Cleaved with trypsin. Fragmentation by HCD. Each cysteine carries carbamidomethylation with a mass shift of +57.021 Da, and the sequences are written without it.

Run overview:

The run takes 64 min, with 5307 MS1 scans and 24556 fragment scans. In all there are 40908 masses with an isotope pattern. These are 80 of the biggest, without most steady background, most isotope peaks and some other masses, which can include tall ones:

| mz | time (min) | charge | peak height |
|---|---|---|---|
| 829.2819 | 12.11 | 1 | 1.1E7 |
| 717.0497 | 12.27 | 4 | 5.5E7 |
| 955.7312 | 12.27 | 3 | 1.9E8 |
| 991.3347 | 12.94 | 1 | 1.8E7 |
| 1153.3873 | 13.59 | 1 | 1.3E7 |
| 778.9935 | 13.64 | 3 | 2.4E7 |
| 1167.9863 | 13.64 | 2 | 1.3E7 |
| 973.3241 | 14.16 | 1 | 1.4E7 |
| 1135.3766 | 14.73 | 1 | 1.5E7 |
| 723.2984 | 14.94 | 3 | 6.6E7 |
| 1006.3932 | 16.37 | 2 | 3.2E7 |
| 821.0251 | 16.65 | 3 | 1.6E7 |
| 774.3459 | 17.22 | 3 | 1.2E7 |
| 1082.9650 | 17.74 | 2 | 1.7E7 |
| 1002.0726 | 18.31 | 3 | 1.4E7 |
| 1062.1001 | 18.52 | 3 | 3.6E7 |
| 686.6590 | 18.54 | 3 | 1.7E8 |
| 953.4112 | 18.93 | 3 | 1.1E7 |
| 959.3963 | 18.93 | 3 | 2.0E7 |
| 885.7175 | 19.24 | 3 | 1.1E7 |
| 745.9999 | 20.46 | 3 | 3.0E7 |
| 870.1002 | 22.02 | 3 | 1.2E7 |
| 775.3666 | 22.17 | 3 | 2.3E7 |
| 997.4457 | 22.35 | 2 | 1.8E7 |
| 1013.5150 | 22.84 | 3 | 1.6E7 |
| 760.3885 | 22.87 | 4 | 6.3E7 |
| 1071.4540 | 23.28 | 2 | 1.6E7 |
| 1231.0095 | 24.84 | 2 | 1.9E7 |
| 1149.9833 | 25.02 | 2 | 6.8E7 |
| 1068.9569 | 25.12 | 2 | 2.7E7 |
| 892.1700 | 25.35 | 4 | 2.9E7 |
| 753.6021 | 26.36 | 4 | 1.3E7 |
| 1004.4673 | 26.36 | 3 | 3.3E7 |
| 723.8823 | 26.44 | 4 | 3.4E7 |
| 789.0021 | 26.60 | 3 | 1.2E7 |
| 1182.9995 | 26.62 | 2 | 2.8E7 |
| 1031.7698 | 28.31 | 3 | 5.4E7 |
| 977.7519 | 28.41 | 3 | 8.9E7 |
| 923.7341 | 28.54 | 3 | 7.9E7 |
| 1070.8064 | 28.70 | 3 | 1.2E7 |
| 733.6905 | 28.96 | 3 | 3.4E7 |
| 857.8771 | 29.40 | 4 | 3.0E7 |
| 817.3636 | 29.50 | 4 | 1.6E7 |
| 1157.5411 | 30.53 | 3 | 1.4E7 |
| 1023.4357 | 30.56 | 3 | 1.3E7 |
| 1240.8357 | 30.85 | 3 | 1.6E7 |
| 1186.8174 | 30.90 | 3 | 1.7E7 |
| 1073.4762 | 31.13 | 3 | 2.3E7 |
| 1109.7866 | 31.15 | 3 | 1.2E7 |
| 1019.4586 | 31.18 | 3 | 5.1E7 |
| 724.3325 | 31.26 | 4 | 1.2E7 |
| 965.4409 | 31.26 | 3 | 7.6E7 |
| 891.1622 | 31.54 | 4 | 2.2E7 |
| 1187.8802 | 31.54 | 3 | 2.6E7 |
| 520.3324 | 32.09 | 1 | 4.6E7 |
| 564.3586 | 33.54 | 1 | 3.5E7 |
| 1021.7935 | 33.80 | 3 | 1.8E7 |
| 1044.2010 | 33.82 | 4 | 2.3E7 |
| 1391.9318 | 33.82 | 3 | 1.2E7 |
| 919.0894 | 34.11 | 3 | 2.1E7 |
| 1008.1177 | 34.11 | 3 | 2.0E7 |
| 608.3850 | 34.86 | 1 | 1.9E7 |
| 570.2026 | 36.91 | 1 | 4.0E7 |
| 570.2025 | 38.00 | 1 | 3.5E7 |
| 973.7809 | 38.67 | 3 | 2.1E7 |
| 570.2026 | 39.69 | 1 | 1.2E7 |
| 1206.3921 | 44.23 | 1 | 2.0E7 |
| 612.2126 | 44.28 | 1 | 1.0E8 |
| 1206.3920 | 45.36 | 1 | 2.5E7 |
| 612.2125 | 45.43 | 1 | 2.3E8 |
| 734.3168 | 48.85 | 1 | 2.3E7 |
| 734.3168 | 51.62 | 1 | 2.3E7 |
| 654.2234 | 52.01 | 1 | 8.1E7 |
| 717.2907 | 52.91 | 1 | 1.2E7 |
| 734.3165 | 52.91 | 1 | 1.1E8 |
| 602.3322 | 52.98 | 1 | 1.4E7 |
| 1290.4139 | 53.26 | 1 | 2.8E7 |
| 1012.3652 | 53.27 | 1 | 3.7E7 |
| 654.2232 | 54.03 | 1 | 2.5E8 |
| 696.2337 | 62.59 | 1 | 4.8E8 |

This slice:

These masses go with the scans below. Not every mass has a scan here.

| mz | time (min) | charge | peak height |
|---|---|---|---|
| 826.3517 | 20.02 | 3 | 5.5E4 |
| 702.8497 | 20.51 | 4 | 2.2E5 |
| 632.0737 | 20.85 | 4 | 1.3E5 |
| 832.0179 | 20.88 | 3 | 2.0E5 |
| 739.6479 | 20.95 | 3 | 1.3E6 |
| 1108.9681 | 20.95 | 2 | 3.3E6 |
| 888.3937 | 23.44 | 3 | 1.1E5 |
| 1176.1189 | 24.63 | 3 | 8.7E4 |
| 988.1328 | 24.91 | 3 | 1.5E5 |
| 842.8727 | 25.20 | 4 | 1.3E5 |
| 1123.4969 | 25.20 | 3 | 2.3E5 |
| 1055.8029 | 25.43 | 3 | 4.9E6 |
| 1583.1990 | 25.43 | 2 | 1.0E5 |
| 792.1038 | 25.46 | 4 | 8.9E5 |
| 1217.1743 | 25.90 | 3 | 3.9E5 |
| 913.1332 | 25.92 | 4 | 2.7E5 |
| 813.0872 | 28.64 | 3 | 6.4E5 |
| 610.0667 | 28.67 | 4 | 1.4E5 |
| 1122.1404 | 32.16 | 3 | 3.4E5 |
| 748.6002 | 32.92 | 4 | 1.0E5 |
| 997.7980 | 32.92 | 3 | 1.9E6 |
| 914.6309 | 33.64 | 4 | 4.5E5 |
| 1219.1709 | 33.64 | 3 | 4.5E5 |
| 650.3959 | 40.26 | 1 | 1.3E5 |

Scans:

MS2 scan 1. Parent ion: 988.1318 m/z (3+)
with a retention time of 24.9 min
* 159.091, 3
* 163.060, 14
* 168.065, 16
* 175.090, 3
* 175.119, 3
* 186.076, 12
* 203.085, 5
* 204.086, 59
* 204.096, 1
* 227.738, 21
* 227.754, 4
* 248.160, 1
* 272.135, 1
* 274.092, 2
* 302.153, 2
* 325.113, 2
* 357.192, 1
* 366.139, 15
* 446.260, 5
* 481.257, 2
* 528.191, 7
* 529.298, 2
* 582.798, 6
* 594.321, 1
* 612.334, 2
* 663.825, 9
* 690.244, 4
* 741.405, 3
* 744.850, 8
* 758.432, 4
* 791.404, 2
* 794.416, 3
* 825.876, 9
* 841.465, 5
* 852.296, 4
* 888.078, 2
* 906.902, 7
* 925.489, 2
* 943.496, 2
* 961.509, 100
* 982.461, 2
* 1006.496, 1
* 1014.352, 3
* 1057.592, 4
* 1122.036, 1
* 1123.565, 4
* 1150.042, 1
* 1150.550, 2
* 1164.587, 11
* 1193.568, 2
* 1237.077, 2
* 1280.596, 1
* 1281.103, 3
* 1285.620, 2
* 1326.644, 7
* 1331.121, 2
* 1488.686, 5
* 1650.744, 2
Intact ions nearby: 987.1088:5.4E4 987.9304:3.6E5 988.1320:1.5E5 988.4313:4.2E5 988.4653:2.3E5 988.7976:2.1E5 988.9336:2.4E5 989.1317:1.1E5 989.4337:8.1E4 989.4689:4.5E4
Top hit: MAVTSSSGGSSGSSSSSSSSSIPSAEKVPTTK
ID confidence: highly likely, 90%
Annotation: a2+ = 175.090 | b2+ = 203.085 | y2+ = 248.160 | b3+ = 302.153 | y4+ = 446.260 | y10++ = 529.298 | y16-H2O++ = 794.416 | parent-NH3+++ = 982.461 | y10+ = 1057.592 | y25++ = 1150.042 | y25++ isotope = 1150.550 | y26++ = 1193.568 | y27++ = 1237.077 | y28++ = 1280.596 | y28++ isotope = 1281.103 | y29++ = 1331.121

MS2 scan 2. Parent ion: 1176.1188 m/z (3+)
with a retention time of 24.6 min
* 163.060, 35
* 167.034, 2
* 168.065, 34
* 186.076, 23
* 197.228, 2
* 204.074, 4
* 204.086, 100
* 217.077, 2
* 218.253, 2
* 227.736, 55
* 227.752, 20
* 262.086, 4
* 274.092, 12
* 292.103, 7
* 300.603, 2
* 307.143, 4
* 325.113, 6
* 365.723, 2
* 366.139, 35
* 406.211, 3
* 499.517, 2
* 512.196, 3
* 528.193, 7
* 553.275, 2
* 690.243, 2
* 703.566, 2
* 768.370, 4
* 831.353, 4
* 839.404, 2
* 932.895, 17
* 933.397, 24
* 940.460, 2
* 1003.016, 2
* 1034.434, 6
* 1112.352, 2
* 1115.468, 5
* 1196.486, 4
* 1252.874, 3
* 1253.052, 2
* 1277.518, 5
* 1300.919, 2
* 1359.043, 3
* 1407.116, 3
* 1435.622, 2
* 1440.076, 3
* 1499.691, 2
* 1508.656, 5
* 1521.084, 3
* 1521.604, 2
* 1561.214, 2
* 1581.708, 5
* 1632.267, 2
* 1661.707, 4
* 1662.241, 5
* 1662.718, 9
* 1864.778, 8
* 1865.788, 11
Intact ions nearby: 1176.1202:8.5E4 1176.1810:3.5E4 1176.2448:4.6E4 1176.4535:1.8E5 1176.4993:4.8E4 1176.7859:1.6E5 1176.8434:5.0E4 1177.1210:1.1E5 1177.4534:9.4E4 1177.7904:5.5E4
Top hit: TCVSNCTASQFVCK with an N-glycan of about 1865 Da, composition not settled
ID confidence: highly likely, 90%
Annotation: HexNAc-2H2O oxonium = 168.065 | HexNAc-H2O oxonium = 186.076 | HexNAc oxonium = 204.086 | b2+ = 262.086 | y2+ = 307.143 | HexHexNAc oxonium = 366.139 | y3+ = 406.211 | Hex2HexNAc oxonium = 528.193 | y4+ = 553.275 | y6+ = 768.370 | Y0++ = 831.353 | y7+ = 839.404 | Y1++ = 932.895 | Y1++ isotope = 933.397 | y8+ = 940.460 | Y2++ = 1034.434 | Y3++ = 1115.468 | Y4++ = 1196.486 | Y5++ = 1277.518 | Y0+ = 1661.707 | Y1+ = 1864.778 | Y1+ isotope = 1865.788

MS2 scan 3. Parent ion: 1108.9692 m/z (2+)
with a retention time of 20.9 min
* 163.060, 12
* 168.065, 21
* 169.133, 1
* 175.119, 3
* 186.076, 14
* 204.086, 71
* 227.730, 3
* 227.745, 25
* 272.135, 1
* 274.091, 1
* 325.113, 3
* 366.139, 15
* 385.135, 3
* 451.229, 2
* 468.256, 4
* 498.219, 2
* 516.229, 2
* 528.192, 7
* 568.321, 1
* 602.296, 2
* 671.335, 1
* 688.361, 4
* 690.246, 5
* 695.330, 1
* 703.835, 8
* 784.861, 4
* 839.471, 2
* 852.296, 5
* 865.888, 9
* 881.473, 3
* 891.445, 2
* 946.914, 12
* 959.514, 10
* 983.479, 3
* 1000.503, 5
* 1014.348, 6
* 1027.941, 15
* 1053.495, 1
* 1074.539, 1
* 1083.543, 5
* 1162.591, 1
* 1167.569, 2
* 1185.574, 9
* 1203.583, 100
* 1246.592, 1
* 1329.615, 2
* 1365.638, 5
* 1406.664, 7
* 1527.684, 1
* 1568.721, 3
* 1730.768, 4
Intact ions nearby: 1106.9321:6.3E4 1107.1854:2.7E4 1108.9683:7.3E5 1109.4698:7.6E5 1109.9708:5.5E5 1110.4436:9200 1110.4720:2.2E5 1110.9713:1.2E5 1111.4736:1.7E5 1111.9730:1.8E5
Top hit: EDGTLPVN(HexNAc2Hex5)R
ID confidence: highly likely, 90%
Annotation: HexNAc-2H2O oxonium = 168.065 | y1+ = 175.119 | HexNAc-H2O oxonium = 186.076 | HexNAc oxonium = 204.086 | y2-NH3+ = 272.135 | HexHexNAc oxonium = 366.139 | b4-H2O+ = 385.135 | y4-NH3+ = 468.256 | b5-H2O+ = 498.219 | b5+ = 516.229 | Hex2HexNAc oxonium = 528.192 | Y1++ = 602.296 | Y2++ = 703.835 | Y3++ = 784.861 | Y4++ = 865.888 | Y5++ = 946.914 | Y0+ = 1000.503 | Y1+ = 1203.583 | Y2+ = 1406.664 | Y3+ = 1568.721 | Y4+ = 1730.768

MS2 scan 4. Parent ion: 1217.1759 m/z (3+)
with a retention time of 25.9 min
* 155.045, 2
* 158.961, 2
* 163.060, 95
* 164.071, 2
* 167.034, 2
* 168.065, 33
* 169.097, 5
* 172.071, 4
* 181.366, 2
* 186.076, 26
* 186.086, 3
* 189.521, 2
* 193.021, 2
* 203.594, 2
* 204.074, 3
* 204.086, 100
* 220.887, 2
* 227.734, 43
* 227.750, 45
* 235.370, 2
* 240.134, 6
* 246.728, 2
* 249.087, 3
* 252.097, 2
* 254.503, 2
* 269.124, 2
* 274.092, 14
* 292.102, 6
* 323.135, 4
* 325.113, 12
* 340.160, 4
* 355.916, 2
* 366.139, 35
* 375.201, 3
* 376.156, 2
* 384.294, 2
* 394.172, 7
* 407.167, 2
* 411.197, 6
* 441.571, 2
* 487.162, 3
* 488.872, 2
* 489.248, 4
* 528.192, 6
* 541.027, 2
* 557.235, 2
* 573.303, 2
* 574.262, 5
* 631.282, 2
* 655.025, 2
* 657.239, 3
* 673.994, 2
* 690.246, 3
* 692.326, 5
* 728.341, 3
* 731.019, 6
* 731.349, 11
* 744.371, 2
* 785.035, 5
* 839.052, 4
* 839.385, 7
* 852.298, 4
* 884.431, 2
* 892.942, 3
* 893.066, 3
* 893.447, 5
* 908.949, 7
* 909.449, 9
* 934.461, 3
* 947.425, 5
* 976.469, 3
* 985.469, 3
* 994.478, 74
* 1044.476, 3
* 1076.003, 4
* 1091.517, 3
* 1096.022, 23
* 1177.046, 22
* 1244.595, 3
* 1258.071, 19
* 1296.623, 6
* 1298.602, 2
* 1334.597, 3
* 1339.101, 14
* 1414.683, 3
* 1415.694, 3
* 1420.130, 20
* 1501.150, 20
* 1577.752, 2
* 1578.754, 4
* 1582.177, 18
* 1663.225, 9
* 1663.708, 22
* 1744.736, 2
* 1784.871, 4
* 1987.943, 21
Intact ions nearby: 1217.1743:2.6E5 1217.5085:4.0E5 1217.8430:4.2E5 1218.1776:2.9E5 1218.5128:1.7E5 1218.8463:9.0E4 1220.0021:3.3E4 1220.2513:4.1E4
Top hit: GNPAAYGITVTNHPMNK carrying about 1865 Da of N-glycan of unsettled composition
ID confidence: highly likely, 90%
Annotation: b2-NH3+ = 155.045 | HexNAc-2H2O oxonium = 168.065 | internal PA = 169.097 | b2+ = 172.071 | HexNAc-H2O oxonium = 186.076 | HexNAc oxonium = 204.086 | internal PAA = 240.134 | b3-NH3+ = 252.097 | b3+ = 269.124 | b4-NH3+ = 323.135 | b4+ = 340.160 | HexHexNAc oxonium = 366.139 | b5-NH3+ = 394.172 | b5+ = 411.197 | y4+ = 489.248 | Hex2HexNAc oxonium = 528.192 | b6-NH3+ = 557.235 | internal PAAYGI = 573.303 | b6+ = 574.262 | b7+ = 631.282 | Y2+++ = 731.019 | Y2+++ isotope = 731.349 | b8+ = 744.371 | Y3+++ = 785.035 | Y4+++ = 839.052 | Y4+++ isotope = 839.385 | Y0++ = 892.942 | Y5+++ = 893.066 | Y0++ isotope = 893.447 | Y1++ = 994.478 | Y2++ = 1096.022 | Y3++ = 1177.046 | Y4++ = 1258.071 | b13+ = 1296.623 | Y5++ = 1339.101 | Y0+ = 1784.871 | Y1+ = 1987.943

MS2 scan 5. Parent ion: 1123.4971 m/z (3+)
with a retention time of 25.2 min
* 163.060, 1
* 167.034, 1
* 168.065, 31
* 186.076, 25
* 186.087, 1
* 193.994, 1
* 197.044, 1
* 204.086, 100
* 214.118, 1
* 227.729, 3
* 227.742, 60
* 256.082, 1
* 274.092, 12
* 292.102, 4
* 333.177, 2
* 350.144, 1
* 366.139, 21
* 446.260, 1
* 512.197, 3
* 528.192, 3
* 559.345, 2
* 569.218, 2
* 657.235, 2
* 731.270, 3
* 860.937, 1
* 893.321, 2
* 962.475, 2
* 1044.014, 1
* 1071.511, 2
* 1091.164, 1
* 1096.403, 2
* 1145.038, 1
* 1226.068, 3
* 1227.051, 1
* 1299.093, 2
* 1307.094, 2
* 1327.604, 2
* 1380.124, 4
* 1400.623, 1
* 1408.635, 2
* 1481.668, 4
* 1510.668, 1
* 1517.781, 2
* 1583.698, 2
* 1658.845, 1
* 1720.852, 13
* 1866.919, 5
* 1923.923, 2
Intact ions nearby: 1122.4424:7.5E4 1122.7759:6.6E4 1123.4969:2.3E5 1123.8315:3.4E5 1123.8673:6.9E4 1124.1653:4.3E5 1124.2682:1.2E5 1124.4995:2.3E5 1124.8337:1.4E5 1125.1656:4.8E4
Top hit: NVETNNSTVLIEGK carrying about 1851 Da of N-glycan of unsettled composition
ID confidence: highly likely, 90%
Annotation: HexNAc-2H2O oxonium = 168.065 | HexNAc-H2O oxonium = 186.076 | HexNAc oxonium = 204.086 | b2+ = 214.118 | y3+ = 333.177 | HexHexNAc oxonium = 366.139 | y4+ = 446.260 | HexHexNAcFuc oxonium = 512.197 | Hex2HexNAc oxonium = 528.192 | y5+ = 559.345 | Y1++ = 860.937 | Y2++ = 962.475 | Y0+ = 1517.781 | Y1+ = 1720.852 | Y1+Fuc+ = 1866.919 | Y2+ = 1923.923

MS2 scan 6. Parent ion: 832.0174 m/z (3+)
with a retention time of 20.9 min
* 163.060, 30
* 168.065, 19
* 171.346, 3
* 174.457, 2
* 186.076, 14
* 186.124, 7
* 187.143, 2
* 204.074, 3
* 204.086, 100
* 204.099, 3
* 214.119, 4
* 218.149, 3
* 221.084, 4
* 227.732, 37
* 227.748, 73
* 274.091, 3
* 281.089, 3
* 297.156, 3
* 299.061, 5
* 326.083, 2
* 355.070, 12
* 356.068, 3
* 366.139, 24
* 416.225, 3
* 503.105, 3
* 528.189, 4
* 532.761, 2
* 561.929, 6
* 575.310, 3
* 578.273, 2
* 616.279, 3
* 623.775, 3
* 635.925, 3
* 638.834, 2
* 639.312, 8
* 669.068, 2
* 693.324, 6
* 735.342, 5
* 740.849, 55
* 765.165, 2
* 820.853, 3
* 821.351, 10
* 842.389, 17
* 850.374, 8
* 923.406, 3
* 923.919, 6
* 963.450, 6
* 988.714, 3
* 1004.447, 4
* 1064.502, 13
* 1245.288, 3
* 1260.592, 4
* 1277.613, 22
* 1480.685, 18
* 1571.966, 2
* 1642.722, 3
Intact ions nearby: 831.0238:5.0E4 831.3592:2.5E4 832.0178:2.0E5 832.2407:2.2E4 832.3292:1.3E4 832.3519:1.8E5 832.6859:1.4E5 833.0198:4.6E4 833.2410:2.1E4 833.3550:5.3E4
Top hit: N(HexNAc2Hex5)VTLDCAQGTAK
ID confidence: highly likely, 90%
Annotation: HexNAc-2H2O oxonium = 168.065 | HexNAc-H2O oxonium = 186.076 | a2+ = 186.124 | HexNAc oxonium = 204.086 | b2+ = 214.119 | y2+ = 218.149 | b3-H2O+ = 297.156 | HexHexNAc oxonium = 366.139 | Hex2HexNAc oxonium = 528.189 | y10++ = 532.761 | Y2+++ = 561.929 | y6+ = 575.310 | Y0++ = 639.312 | y7+ = 735.342 | Y1++ = 740.849 | Y2++ = 842.389 | y8+ = 850.374 | Y3++ = 923.406 | y9+ = 963.450 | Y4++ = 1004.447 | y10+ = 1064.502 | Y0+ = 1277.613 | Y1+ = 1480.685

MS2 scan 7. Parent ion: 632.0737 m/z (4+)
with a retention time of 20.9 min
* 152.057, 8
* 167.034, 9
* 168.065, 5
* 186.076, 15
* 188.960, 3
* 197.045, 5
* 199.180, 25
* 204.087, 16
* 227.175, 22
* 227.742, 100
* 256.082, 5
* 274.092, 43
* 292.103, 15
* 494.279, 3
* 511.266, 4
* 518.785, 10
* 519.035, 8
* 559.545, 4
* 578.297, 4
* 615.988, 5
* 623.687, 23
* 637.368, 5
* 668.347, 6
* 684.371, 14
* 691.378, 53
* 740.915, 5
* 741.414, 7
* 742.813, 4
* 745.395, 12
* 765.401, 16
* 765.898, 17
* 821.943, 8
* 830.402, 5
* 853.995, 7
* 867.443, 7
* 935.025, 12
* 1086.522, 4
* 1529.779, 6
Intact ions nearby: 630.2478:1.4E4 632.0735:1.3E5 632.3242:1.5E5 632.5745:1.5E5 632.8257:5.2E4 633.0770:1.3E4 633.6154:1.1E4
Top hit: no reliable match

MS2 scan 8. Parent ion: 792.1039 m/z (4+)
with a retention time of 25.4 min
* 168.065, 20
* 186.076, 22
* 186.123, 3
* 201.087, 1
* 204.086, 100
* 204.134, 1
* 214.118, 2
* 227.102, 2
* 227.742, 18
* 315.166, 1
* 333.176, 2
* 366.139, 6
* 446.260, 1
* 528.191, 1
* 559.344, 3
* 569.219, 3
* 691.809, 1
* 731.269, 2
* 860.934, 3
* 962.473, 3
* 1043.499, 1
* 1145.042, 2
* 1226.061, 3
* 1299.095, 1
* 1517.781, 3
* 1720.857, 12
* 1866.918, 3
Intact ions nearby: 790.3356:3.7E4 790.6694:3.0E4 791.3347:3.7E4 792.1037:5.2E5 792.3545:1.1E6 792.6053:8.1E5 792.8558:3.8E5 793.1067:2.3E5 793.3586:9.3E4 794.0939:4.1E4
Top hit: NVETNNSTVLIEGK and an N-glycan of composition HexNAc5Hex3Fuc1 (+1647.613 Da), position not fixed by the fragments
ID confidence: highly likely, 90%
Annotation: HexNAc-2H2O oxonium = 168.065 | HexNAc-H2O oxonium = 186.076 | a2+ = 186.123 | HexNAc oxonium = 204.086 | y2+ = 204.134 | b2+ = 214.118 | a3+ = 315.166 | y3+ = 333.176 | HexHexNAc oxonium = 366.139 | y4+ = 446.260 | Hex2HexNAc oxonium = 528.191 | y5+ = 559.344 | Y1++ = 860.934 | Y2++ = 962.473 | Y3++ = 1043.499 | Y0+ = 1517.781 | Y1+ = 1720.857 | Y1+Fuc+ = 1866.918

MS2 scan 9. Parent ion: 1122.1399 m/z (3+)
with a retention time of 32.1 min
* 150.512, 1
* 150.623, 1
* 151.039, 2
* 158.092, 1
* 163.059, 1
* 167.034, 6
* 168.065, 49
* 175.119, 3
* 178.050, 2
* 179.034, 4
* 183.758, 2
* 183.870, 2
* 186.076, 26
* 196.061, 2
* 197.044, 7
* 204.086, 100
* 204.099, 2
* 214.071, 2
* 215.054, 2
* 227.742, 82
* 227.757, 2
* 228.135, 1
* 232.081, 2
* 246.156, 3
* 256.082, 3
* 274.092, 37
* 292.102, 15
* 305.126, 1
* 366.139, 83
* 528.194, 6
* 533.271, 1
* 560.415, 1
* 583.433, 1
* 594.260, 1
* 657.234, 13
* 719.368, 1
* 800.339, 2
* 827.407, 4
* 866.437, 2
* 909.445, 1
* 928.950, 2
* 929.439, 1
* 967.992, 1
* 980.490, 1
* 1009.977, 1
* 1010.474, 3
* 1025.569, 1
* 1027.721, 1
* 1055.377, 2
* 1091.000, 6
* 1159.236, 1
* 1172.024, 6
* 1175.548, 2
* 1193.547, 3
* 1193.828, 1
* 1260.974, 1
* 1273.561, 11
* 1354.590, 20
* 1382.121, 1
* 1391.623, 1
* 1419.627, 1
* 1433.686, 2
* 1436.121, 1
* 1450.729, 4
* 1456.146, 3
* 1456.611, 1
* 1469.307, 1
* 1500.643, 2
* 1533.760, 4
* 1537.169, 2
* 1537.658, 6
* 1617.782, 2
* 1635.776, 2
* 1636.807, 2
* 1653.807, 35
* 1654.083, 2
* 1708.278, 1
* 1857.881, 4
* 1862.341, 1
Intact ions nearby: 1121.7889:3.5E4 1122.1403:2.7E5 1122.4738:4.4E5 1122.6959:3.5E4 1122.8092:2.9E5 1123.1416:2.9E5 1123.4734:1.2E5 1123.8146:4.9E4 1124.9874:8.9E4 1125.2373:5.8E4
Top hit: SLGNVN(HexNAc4Hex5NeuAc1)FSVSAEAR
ID confidence: highly likely, 90%
Annotation: y1-NH3+ = 158.092 | HexNAc-2H2O oxonium = 168.065 | y1+ = 175.119 | HexNAc-H2O oxonium = 186.076 | HexNAc oxonium = 204.086 | y2+ = 246.156 | NeuAc-H2O oxonium = 274.092 | NeuAc oxonium = 292.102 | HexHexNAc oxonium = 366.139 | Hex2HexNAc oxonium = 528.194 | y5+ = 533.271 | HexHexNAcNeuAc oxonium = 657.234 | y7+ = 719.368 | Y1++ = 827.407 | y8+ = 866.437 | Y2++ = 928.950 | Y3++ = 1009.977 | Y3++ isotope = 1010.474 | Y4++ = 1091.000 | Y5++ = 1172.024 | Y0+ = 1450.729 | Y1+ = 1653.807

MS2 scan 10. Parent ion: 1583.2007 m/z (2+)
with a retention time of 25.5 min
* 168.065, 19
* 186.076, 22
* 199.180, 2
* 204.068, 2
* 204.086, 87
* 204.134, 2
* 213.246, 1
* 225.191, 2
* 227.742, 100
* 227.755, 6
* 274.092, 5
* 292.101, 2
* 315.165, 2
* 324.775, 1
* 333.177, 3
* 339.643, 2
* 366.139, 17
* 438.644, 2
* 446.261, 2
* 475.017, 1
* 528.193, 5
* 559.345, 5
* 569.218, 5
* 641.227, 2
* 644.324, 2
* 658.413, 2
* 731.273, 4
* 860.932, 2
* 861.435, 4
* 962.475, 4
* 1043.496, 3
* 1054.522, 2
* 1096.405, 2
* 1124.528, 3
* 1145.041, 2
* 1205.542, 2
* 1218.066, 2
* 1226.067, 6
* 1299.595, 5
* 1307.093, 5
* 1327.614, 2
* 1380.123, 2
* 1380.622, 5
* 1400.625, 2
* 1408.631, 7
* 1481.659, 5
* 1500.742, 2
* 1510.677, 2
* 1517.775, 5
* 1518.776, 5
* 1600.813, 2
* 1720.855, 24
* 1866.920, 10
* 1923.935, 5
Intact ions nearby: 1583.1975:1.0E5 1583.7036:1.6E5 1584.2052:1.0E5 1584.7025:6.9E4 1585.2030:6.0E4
Top hit: NVETNNSTVLIEGK carrying about 1648 Da of N-glycan of unsettled composition
ID confidence: highly likely, 90%
Annotation: HexNAc-2H2O oxonium = 168.065 | HexNAc-H2O oxonium = 186.076 | HexNAc oxonium = 204.086 | y2+ = 204.134 | a3+ = 315.165 | y3+ = 333.177 | HexHexNAc oxonium = 366.139 | y4+ = 446.261 | Hex2HexNAc oxonium = 528.193 | y5+ = 559.345 | y12-NH3++ = 644.324 | y6+ = 658.413 | Y1++ = 860.932 | Y2++ = 962.475 | Y3++ = 1043.496 | b10-H2O+ = 1054.522 | Y4++ = 1124.528 | Y5++ = 1205.542 | Y0+ = 1517.775 | Y0+ isotope = 1518.776 | Y1+ = 1720.855 | Y1+Fuc+ = 1866.920 | Y2+ = 1923.935

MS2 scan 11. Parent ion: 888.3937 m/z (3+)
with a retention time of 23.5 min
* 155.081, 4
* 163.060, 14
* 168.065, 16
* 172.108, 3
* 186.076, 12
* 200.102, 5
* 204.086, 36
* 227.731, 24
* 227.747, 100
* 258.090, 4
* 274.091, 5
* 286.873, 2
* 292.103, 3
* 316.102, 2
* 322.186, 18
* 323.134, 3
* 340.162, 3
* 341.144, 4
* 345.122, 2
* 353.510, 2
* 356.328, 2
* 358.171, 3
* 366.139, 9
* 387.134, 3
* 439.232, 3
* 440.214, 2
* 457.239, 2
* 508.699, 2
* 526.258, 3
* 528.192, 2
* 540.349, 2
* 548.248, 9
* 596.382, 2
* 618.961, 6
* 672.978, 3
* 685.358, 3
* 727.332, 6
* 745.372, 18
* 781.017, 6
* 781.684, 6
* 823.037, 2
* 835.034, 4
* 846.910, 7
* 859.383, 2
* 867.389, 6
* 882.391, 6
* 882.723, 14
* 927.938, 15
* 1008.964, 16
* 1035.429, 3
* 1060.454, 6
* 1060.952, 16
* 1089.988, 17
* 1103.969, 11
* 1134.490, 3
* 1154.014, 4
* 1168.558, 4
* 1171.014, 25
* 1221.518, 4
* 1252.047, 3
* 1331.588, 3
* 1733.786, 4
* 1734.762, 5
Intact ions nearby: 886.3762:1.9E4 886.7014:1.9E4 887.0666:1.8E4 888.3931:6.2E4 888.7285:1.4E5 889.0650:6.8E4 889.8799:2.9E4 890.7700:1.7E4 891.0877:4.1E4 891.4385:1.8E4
Top hit: QASAVSPCEPGTSGLSTSSSSHPSCGK
ID confidence: highly likely, 90%
Annotation: a2+ = 172.108 | b2+ = 200.102 | b4-H2O+ = 340.162 | b4-NH3+ = 341.144 | b4+ = 358.171 | b5-H2O+ = 439.232 | b5-NH3+ = 440.214 | b5+ = 457.239 | b6-H2O+ = 526.258 | y5+ = 548.248 | y18++ = 867.389 | parent-H2O+++ = 882.391 | parent-NH3+++ = 882.723 | y21++ = 1060.454 | y21++ isotope = 1060.952 | y22++ = 1103.969 | y11+ = 1134.490 | y12+ = 1221.518 | y18+ = 1733.786

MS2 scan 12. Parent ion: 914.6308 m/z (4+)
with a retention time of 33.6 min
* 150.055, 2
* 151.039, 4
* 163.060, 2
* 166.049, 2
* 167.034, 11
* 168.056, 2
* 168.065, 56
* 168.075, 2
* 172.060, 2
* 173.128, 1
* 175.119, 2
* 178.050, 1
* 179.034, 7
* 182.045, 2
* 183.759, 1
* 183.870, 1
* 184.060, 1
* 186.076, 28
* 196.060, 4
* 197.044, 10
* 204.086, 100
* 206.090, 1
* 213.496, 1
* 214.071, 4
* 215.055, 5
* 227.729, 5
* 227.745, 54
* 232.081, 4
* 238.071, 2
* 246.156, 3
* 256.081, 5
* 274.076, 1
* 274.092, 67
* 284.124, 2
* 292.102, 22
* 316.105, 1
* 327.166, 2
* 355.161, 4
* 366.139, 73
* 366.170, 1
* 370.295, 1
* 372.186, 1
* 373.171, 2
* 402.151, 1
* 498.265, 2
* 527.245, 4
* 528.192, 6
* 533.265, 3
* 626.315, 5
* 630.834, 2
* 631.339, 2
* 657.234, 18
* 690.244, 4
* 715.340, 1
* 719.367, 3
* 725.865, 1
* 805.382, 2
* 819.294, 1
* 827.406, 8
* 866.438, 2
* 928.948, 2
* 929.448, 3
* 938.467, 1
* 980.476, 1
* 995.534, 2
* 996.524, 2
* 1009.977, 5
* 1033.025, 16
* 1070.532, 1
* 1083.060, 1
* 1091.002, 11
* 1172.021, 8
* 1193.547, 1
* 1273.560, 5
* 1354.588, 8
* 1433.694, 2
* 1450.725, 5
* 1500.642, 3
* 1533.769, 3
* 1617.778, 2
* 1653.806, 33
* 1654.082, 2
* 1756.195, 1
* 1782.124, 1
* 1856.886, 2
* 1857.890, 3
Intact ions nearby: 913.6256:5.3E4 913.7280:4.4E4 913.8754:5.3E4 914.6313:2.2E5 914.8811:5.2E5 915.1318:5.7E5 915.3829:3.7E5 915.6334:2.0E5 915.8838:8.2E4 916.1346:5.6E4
Top hit: SLGNVN(HexNAc4Hex5NeuAc2)FSVSAEAR
ID confidence: highly likely, 90%
Annotation: HexNAc-2H2O oxonium = 168.065 | a2+ = 173.128 | y1+ = 175.119 | HexNAc-H2O oxonium = 186.076 | HexNAc oxonium = 204.086 | y2+ = 246.156 | NeuAc-H2O oxonium = 274.092 | NeuAc oxonium = 292.102 | b4-NH3+ = 355.161 | HexHexNAc oxonium = 366.139 | b4+ = 372.186 | Hex2HexNAc oxonium = 528.192 | y5+ = 533.265 | HexHexNAcNeuAc oxonium = 657.234 | b7-NH3+ = 715.340 | y7+ = 719.367 | Y0++ = 725.865 | Y1++ = 827.406 | y8+ = 866.438 | Y2++ = 928.948 | Y2++ isotope = 929.448 | y9+ = 980.476 | Y3++ = 1009.977 | Y4++ = 1091.002 | Y5++ = 1172.021 | Y0+ = 1450.725 | Y1+ = 1653.806 | Y2+ = 1856.886 | Y2+ isotope = 1857.890

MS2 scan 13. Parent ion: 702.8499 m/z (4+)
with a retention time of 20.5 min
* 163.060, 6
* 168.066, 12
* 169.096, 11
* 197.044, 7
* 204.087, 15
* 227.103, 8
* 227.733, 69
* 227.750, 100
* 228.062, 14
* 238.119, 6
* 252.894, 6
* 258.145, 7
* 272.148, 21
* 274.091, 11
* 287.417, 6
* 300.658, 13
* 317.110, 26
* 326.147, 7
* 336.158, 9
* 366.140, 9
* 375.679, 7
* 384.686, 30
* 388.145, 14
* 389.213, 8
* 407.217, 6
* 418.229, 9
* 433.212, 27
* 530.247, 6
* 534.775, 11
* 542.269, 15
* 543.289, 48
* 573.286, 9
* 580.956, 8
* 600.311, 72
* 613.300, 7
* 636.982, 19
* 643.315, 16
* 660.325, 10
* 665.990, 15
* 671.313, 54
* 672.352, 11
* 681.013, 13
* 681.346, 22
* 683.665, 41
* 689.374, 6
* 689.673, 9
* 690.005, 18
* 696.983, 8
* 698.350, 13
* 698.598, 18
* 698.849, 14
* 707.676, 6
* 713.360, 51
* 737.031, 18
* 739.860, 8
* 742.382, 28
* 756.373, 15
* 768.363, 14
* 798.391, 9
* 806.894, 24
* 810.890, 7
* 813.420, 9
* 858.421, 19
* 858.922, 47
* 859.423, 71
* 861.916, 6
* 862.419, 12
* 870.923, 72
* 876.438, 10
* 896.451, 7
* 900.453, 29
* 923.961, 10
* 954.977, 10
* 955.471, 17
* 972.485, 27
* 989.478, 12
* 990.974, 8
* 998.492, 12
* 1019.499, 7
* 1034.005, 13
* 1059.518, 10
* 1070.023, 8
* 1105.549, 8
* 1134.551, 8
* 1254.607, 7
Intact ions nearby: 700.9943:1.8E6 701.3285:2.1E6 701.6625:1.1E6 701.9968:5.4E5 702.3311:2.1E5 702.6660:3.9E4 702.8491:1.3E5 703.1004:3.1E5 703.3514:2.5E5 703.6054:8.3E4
Top hit: QRQEEPPPGPQRPDQPASAAAGPGNQK
ID confidence: almost certain, 99%
Annotation: internal PA = 169.096 | internal EP = 227.103 | y2-NH3+ = 258.145 | y5++ = 272.148 | y6++ = 300.658 | internal GPGN = 326.147 | b5++ = 336.158 | b6-H2O++ = 375.679 | b6++ = 384.686 | y3+ = 389.213 | y9++ = 407.217 | b7++ = 433.212 | y12++ = 534.775 | b4+ = 542.269 | y5+ = 543.289 | b15+++ = 580.956 | y6+ = 600.311 | b16+++ = 613.300 | b17+++ = 636.982 | a5+ = 643.315 | b18+++ = 665.990 | b5+ = 671.313 | y21+++ = 681.013 | y21+++ isotope = 681.346 | b19+++ = 689.673 | b19+++ isotope = 690.005 | parent-H2O++++ = 698.350 | parent-NH3++++ = 698.598 | parent-NH3++++ isotope = 698.849 | b20+++ = 713.360 | b21+++ = 737.031 | y8+ = 742.382 | y23+++ = 756.373 | b6+ = 768.363 | b14-NH3++ = 798.391 | b14++ = 806.894 | y9+ = 813.420 | b15-H2O++ = 861.916 | b15-NH3++ = 862.419 | b15++ = 870.923 | y10+ = 900.453 | y19++ = 923.961 | b17++ = 954.977 | b17++ isotope = 955.471 | y20++ = 972.485 | b18-H2O++ = 989.478 | b18++ = 998.492 | b9+ = 1019.499 | b19++ = 1034.005

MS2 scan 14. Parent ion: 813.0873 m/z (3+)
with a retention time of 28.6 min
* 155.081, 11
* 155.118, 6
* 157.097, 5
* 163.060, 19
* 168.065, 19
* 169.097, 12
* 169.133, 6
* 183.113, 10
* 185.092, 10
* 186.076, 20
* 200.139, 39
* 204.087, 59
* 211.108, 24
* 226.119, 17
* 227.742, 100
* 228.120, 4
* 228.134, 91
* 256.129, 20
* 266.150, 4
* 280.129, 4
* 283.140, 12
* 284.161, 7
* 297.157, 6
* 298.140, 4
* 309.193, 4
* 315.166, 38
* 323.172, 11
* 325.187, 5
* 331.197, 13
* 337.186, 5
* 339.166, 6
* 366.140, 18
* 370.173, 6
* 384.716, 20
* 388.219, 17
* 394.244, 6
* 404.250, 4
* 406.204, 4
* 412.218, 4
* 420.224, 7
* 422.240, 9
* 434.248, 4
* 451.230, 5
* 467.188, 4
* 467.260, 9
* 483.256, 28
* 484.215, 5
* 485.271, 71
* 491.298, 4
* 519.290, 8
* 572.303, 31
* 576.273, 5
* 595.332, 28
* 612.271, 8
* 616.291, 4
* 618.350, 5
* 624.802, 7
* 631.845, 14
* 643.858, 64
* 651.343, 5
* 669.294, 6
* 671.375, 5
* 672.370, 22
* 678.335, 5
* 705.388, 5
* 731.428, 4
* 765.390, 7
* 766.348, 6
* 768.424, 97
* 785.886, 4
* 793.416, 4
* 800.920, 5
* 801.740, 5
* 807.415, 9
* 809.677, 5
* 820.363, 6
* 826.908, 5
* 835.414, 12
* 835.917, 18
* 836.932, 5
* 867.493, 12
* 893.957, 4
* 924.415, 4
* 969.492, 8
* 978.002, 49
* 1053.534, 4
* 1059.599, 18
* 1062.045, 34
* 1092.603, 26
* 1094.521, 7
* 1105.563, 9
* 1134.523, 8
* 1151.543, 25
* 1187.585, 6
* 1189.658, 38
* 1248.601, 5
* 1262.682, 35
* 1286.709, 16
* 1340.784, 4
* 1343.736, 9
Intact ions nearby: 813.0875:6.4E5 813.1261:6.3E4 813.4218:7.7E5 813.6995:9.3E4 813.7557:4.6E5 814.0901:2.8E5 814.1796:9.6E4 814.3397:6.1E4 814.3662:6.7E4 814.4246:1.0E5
Top hit: NLSPAPANSNQGPPPQVPVSPGPSK
ID confidence: almost certain, 99%
Annotation: internal GP = 155.081 | y3-H2O++ = 157.097 | internal PA = 169.097 | internal SP = 185.092 | a2+ = 200.139 | b2-NH3+ = 211.108 | internal PQ = 226.119 | b2+ = 228.134 | internal SPA = 256.129 | internal PAP = 266.150 | internal PAN = 283.140 | internal PVS = 284.161 | b3-H2O+ = 297.157 | b3-NH3+ = 298.140 | b3+ = 315.166 | internal PPQ = 323.172 | internal PQV = 325.187 | y3+ = 331.197 | internal PAPA = 337.186 | internal SPGP = 339.166 | internal PANS = 370.173 | y8++ = 384.716 | y4+ = 388.219 | b4+ = 412.218 | internal PPPQ = 420.224 | internal PPQV = 422.240 | y9++ = 434.248 | internal PAPAN = 451.230 | y5-H2O+ = 467.260 | b5+ = 483.256 | internal PANSN = 484.215 | y5+ = 485.271 | internal PPPQV = 519.290 | y6+ = 572.303 | y12++ = 595.332 | internal PANSNQ = 612.271 | y13++ = 643.858 | b7+ = 651.343 | y7+ = 671.375 | y14++ = 672.370 | b8+ = 765.390 | y8+ = 768.424 | y16++ = 793.416 | parent-NH3+++ = 807.415 | y17++ = 836.932 | y9+ = 867.493 | y18++ = 893.957 | y20-NH3++ = 969.492 | y20++ = 978.002 | y22-NH3++ = 1053.534 | y22++ = 1062.045 | y11+ = 1092.603 | b11+ = 1094.521 | y23++ = 1105.563 | b12-NH3+ = 1134.523 | b12+ = 1151.543 | y12+ = 1189.658 | b13+ = 1248.601 | y13+ = 1286.709 | y14+ = 1343.736

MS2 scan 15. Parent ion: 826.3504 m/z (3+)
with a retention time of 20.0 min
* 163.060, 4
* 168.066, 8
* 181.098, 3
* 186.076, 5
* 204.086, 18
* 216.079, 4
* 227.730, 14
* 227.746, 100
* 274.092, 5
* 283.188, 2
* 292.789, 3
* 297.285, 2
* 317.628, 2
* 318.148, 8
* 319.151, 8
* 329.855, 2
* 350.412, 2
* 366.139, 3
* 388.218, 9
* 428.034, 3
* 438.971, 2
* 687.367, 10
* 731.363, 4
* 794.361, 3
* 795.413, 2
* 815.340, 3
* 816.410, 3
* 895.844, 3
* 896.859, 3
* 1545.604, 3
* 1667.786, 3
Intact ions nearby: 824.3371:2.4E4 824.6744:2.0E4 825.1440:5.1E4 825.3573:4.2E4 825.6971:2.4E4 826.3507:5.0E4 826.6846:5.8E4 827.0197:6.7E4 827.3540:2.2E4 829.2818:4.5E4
Top hit: EGDDVSHTSQGCAESTEPTTPSGK
ID confidence: about even, 60%
Annotation: y4+ = 388.218 | y7+ = 687.367 | y8+ = 816.410 | b17++ = 895.844

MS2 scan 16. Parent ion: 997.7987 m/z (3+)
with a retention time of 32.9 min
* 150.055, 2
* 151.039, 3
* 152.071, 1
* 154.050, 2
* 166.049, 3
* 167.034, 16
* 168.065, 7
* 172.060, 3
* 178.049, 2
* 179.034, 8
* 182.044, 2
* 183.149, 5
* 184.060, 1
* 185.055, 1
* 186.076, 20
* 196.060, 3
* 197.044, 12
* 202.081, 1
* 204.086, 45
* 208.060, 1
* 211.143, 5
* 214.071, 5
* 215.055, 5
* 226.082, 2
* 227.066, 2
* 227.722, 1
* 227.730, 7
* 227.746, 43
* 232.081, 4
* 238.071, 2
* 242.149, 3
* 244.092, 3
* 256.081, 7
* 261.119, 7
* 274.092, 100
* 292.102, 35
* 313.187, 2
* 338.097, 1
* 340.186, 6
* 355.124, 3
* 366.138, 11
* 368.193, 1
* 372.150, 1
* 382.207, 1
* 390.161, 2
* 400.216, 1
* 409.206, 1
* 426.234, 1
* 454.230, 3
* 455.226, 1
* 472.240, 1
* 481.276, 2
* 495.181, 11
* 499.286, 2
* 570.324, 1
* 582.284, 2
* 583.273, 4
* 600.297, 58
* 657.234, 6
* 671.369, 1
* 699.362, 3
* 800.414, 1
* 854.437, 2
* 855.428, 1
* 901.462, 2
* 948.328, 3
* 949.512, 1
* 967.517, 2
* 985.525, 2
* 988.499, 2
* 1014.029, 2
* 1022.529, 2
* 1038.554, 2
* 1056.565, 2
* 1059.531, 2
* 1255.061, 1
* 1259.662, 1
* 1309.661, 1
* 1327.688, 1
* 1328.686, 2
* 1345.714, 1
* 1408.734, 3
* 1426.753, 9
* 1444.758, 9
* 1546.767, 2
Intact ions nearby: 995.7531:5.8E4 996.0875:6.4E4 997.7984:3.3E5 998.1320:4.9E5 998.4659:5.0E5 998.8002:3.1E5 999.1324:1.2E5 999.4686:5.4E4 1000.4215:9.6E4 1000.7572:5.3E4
Top hit: IQASVATNSIASTTVPLENQ, carrying O-linked sugar of composition HexNAc1Hex1NeuAc2 (+947.323 Da) at an undetermined site
ID confidence: highly likely, 90%
Annotation: HexNAc-2H2O oxonium = 168.065 | internal PL-CO = 183.149 | HexNAc-H2O oxonium = 186.076 | internal NS = 202.081 | HexNAc oxonium = 204.086 | internal PL = 211.143 | b2+ = 242.149 | y2-NH3+ = 244.092 | y2+ = 261.119 | NeuAc-H2O oxonium = 274.092 | NeuAc oxonium = 292.102 | b3+ = 313.187 | internal PLE = 340.186 | HexHexNAc oxonium = 366.138 | y3-H2O+ = 372.150 | b4-H2O+ = 382.207 | y3+ = 390.161 | b4+ = 400.216 | internal PLEN = 454.230 | b5-H2O+ = 481.276 | b5+ = 499.286 | b6+ = 570.324 | y5-H2O+ = 582.284 | y5-NH3+ = 583.273 | y5+ = 600.297 | HexHexNAcNeuAc oxonium = 657.234 | b7+ = 671.369 | y6+ = 699.362 | y7+ = 800.414 | b9-H2O+ = 854.437 | b9-NH3+ = 855.428 | y8+ = 901.462 | b10-H2O+ = 967.517 | b10+ = 985.525 | y9+ = 988.499 | Y0++ = 1022.529 | b11-H2O+ = 1038.554 | b11+ = 1056.565 | y10+ = 1059.531 | b14-H2O+ = 1327.688 | b14-H2O+ isotope = 1328.686 | b15-H2O+ = 1426.753 | b15+ = 1444.758

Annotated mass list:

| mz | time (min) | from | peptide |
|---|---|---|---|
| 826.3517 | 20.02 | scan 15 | EGDDVSHTSQGCAESTEPTTPSGK (uncertain) |
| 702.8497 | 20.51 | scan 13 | QRQEEPPPGPQRPDQPASAAAGPGNQK |
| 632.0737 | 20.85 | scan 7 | unknown |
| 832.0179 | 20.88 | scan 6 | N(HexNAc2Hex5)VTLDCAQGTAK |
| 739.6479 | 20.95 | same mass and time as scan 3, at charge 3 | EDGTLPVN(HexNAc2Hex5)R |
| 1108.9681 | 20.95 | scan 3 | EDGTLPVN(HexNAc2Hex5)R |
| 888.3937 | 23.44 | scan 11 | QASAVSPCEPGTSGLSTSSSSHPSCGK |
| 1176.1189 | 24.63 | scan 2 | TCVSNCTASQFVCK carrying about 1865 Da of N-glycan of unsettled composition |
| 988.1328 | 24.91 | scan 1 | MAVTSSSGGSSGSSSSSSSSSIPSAEKVPTTK |
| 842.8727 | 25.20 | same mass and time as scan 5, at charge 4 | NVETNNSTVLIEGK plus an N-glycan near 1851 Da; its composition is open |
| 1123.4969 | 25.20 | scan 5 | NVETNNSTVLIEGK with an N-glycan of about 1851 Da, composition not settled |
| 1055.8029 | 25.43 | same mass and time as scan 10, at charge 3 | NVETNNSTVLIEGK carrying about 1648 Da of N-glycan of unsettled composition |
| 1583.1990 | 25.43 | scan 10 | NVETNNSTVLIEGK, glycosylated (about 1648 Da of glycan, composition uncertain) |
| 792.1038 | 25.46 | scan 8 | NVETNNSTVLIEGK and an N-glycan of composition HexNAc5Hex3Fuc1 (+1647.613 Da), position not fixed by the fragments |
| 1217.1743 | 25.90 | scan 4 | GNPAAYGITVTNHPMNK carrying about 1865 Da of N-glycan of unsettled composition |
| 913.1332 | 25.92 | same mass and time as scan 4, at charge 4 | GNPAAYGITVTNHPMNK carrying about 1865 Da of N-glycan of unsettled composition |
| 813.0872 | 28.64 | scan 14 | NLSPAPANSNQGPPPQVPVSPGPSK |
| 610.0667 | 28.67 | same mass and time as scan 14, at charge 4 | NLSPAPANSNQGPPPQVPVSPGPSK |
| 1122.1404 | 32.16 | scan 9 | SLGNVN(HexNAc4Hex5NeuAc1)FSVSAEAR |
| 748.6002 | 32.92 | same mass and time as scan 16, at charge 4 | IQASVATNSIASTTVPLENQ + O-linked sugar of composition HexNAc1Hex1NeuAc2 (+947.323 Da) (site open) |
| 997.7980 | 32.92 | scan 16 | IQASVATNSIASTTVPLENQ plus O-linked sugar of composition HexNAc1Hex1NeuAc2 (+947.323 Da), site not determined |
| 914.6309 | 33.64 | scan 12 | SLGNVN(HexNAc4Hex5NeuAc2)FSVSAEAR |
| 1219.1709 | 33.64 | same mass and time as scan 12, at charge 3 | SLGNVN(HexNAc4Hex5NeuAc2)FSVSAEAR |
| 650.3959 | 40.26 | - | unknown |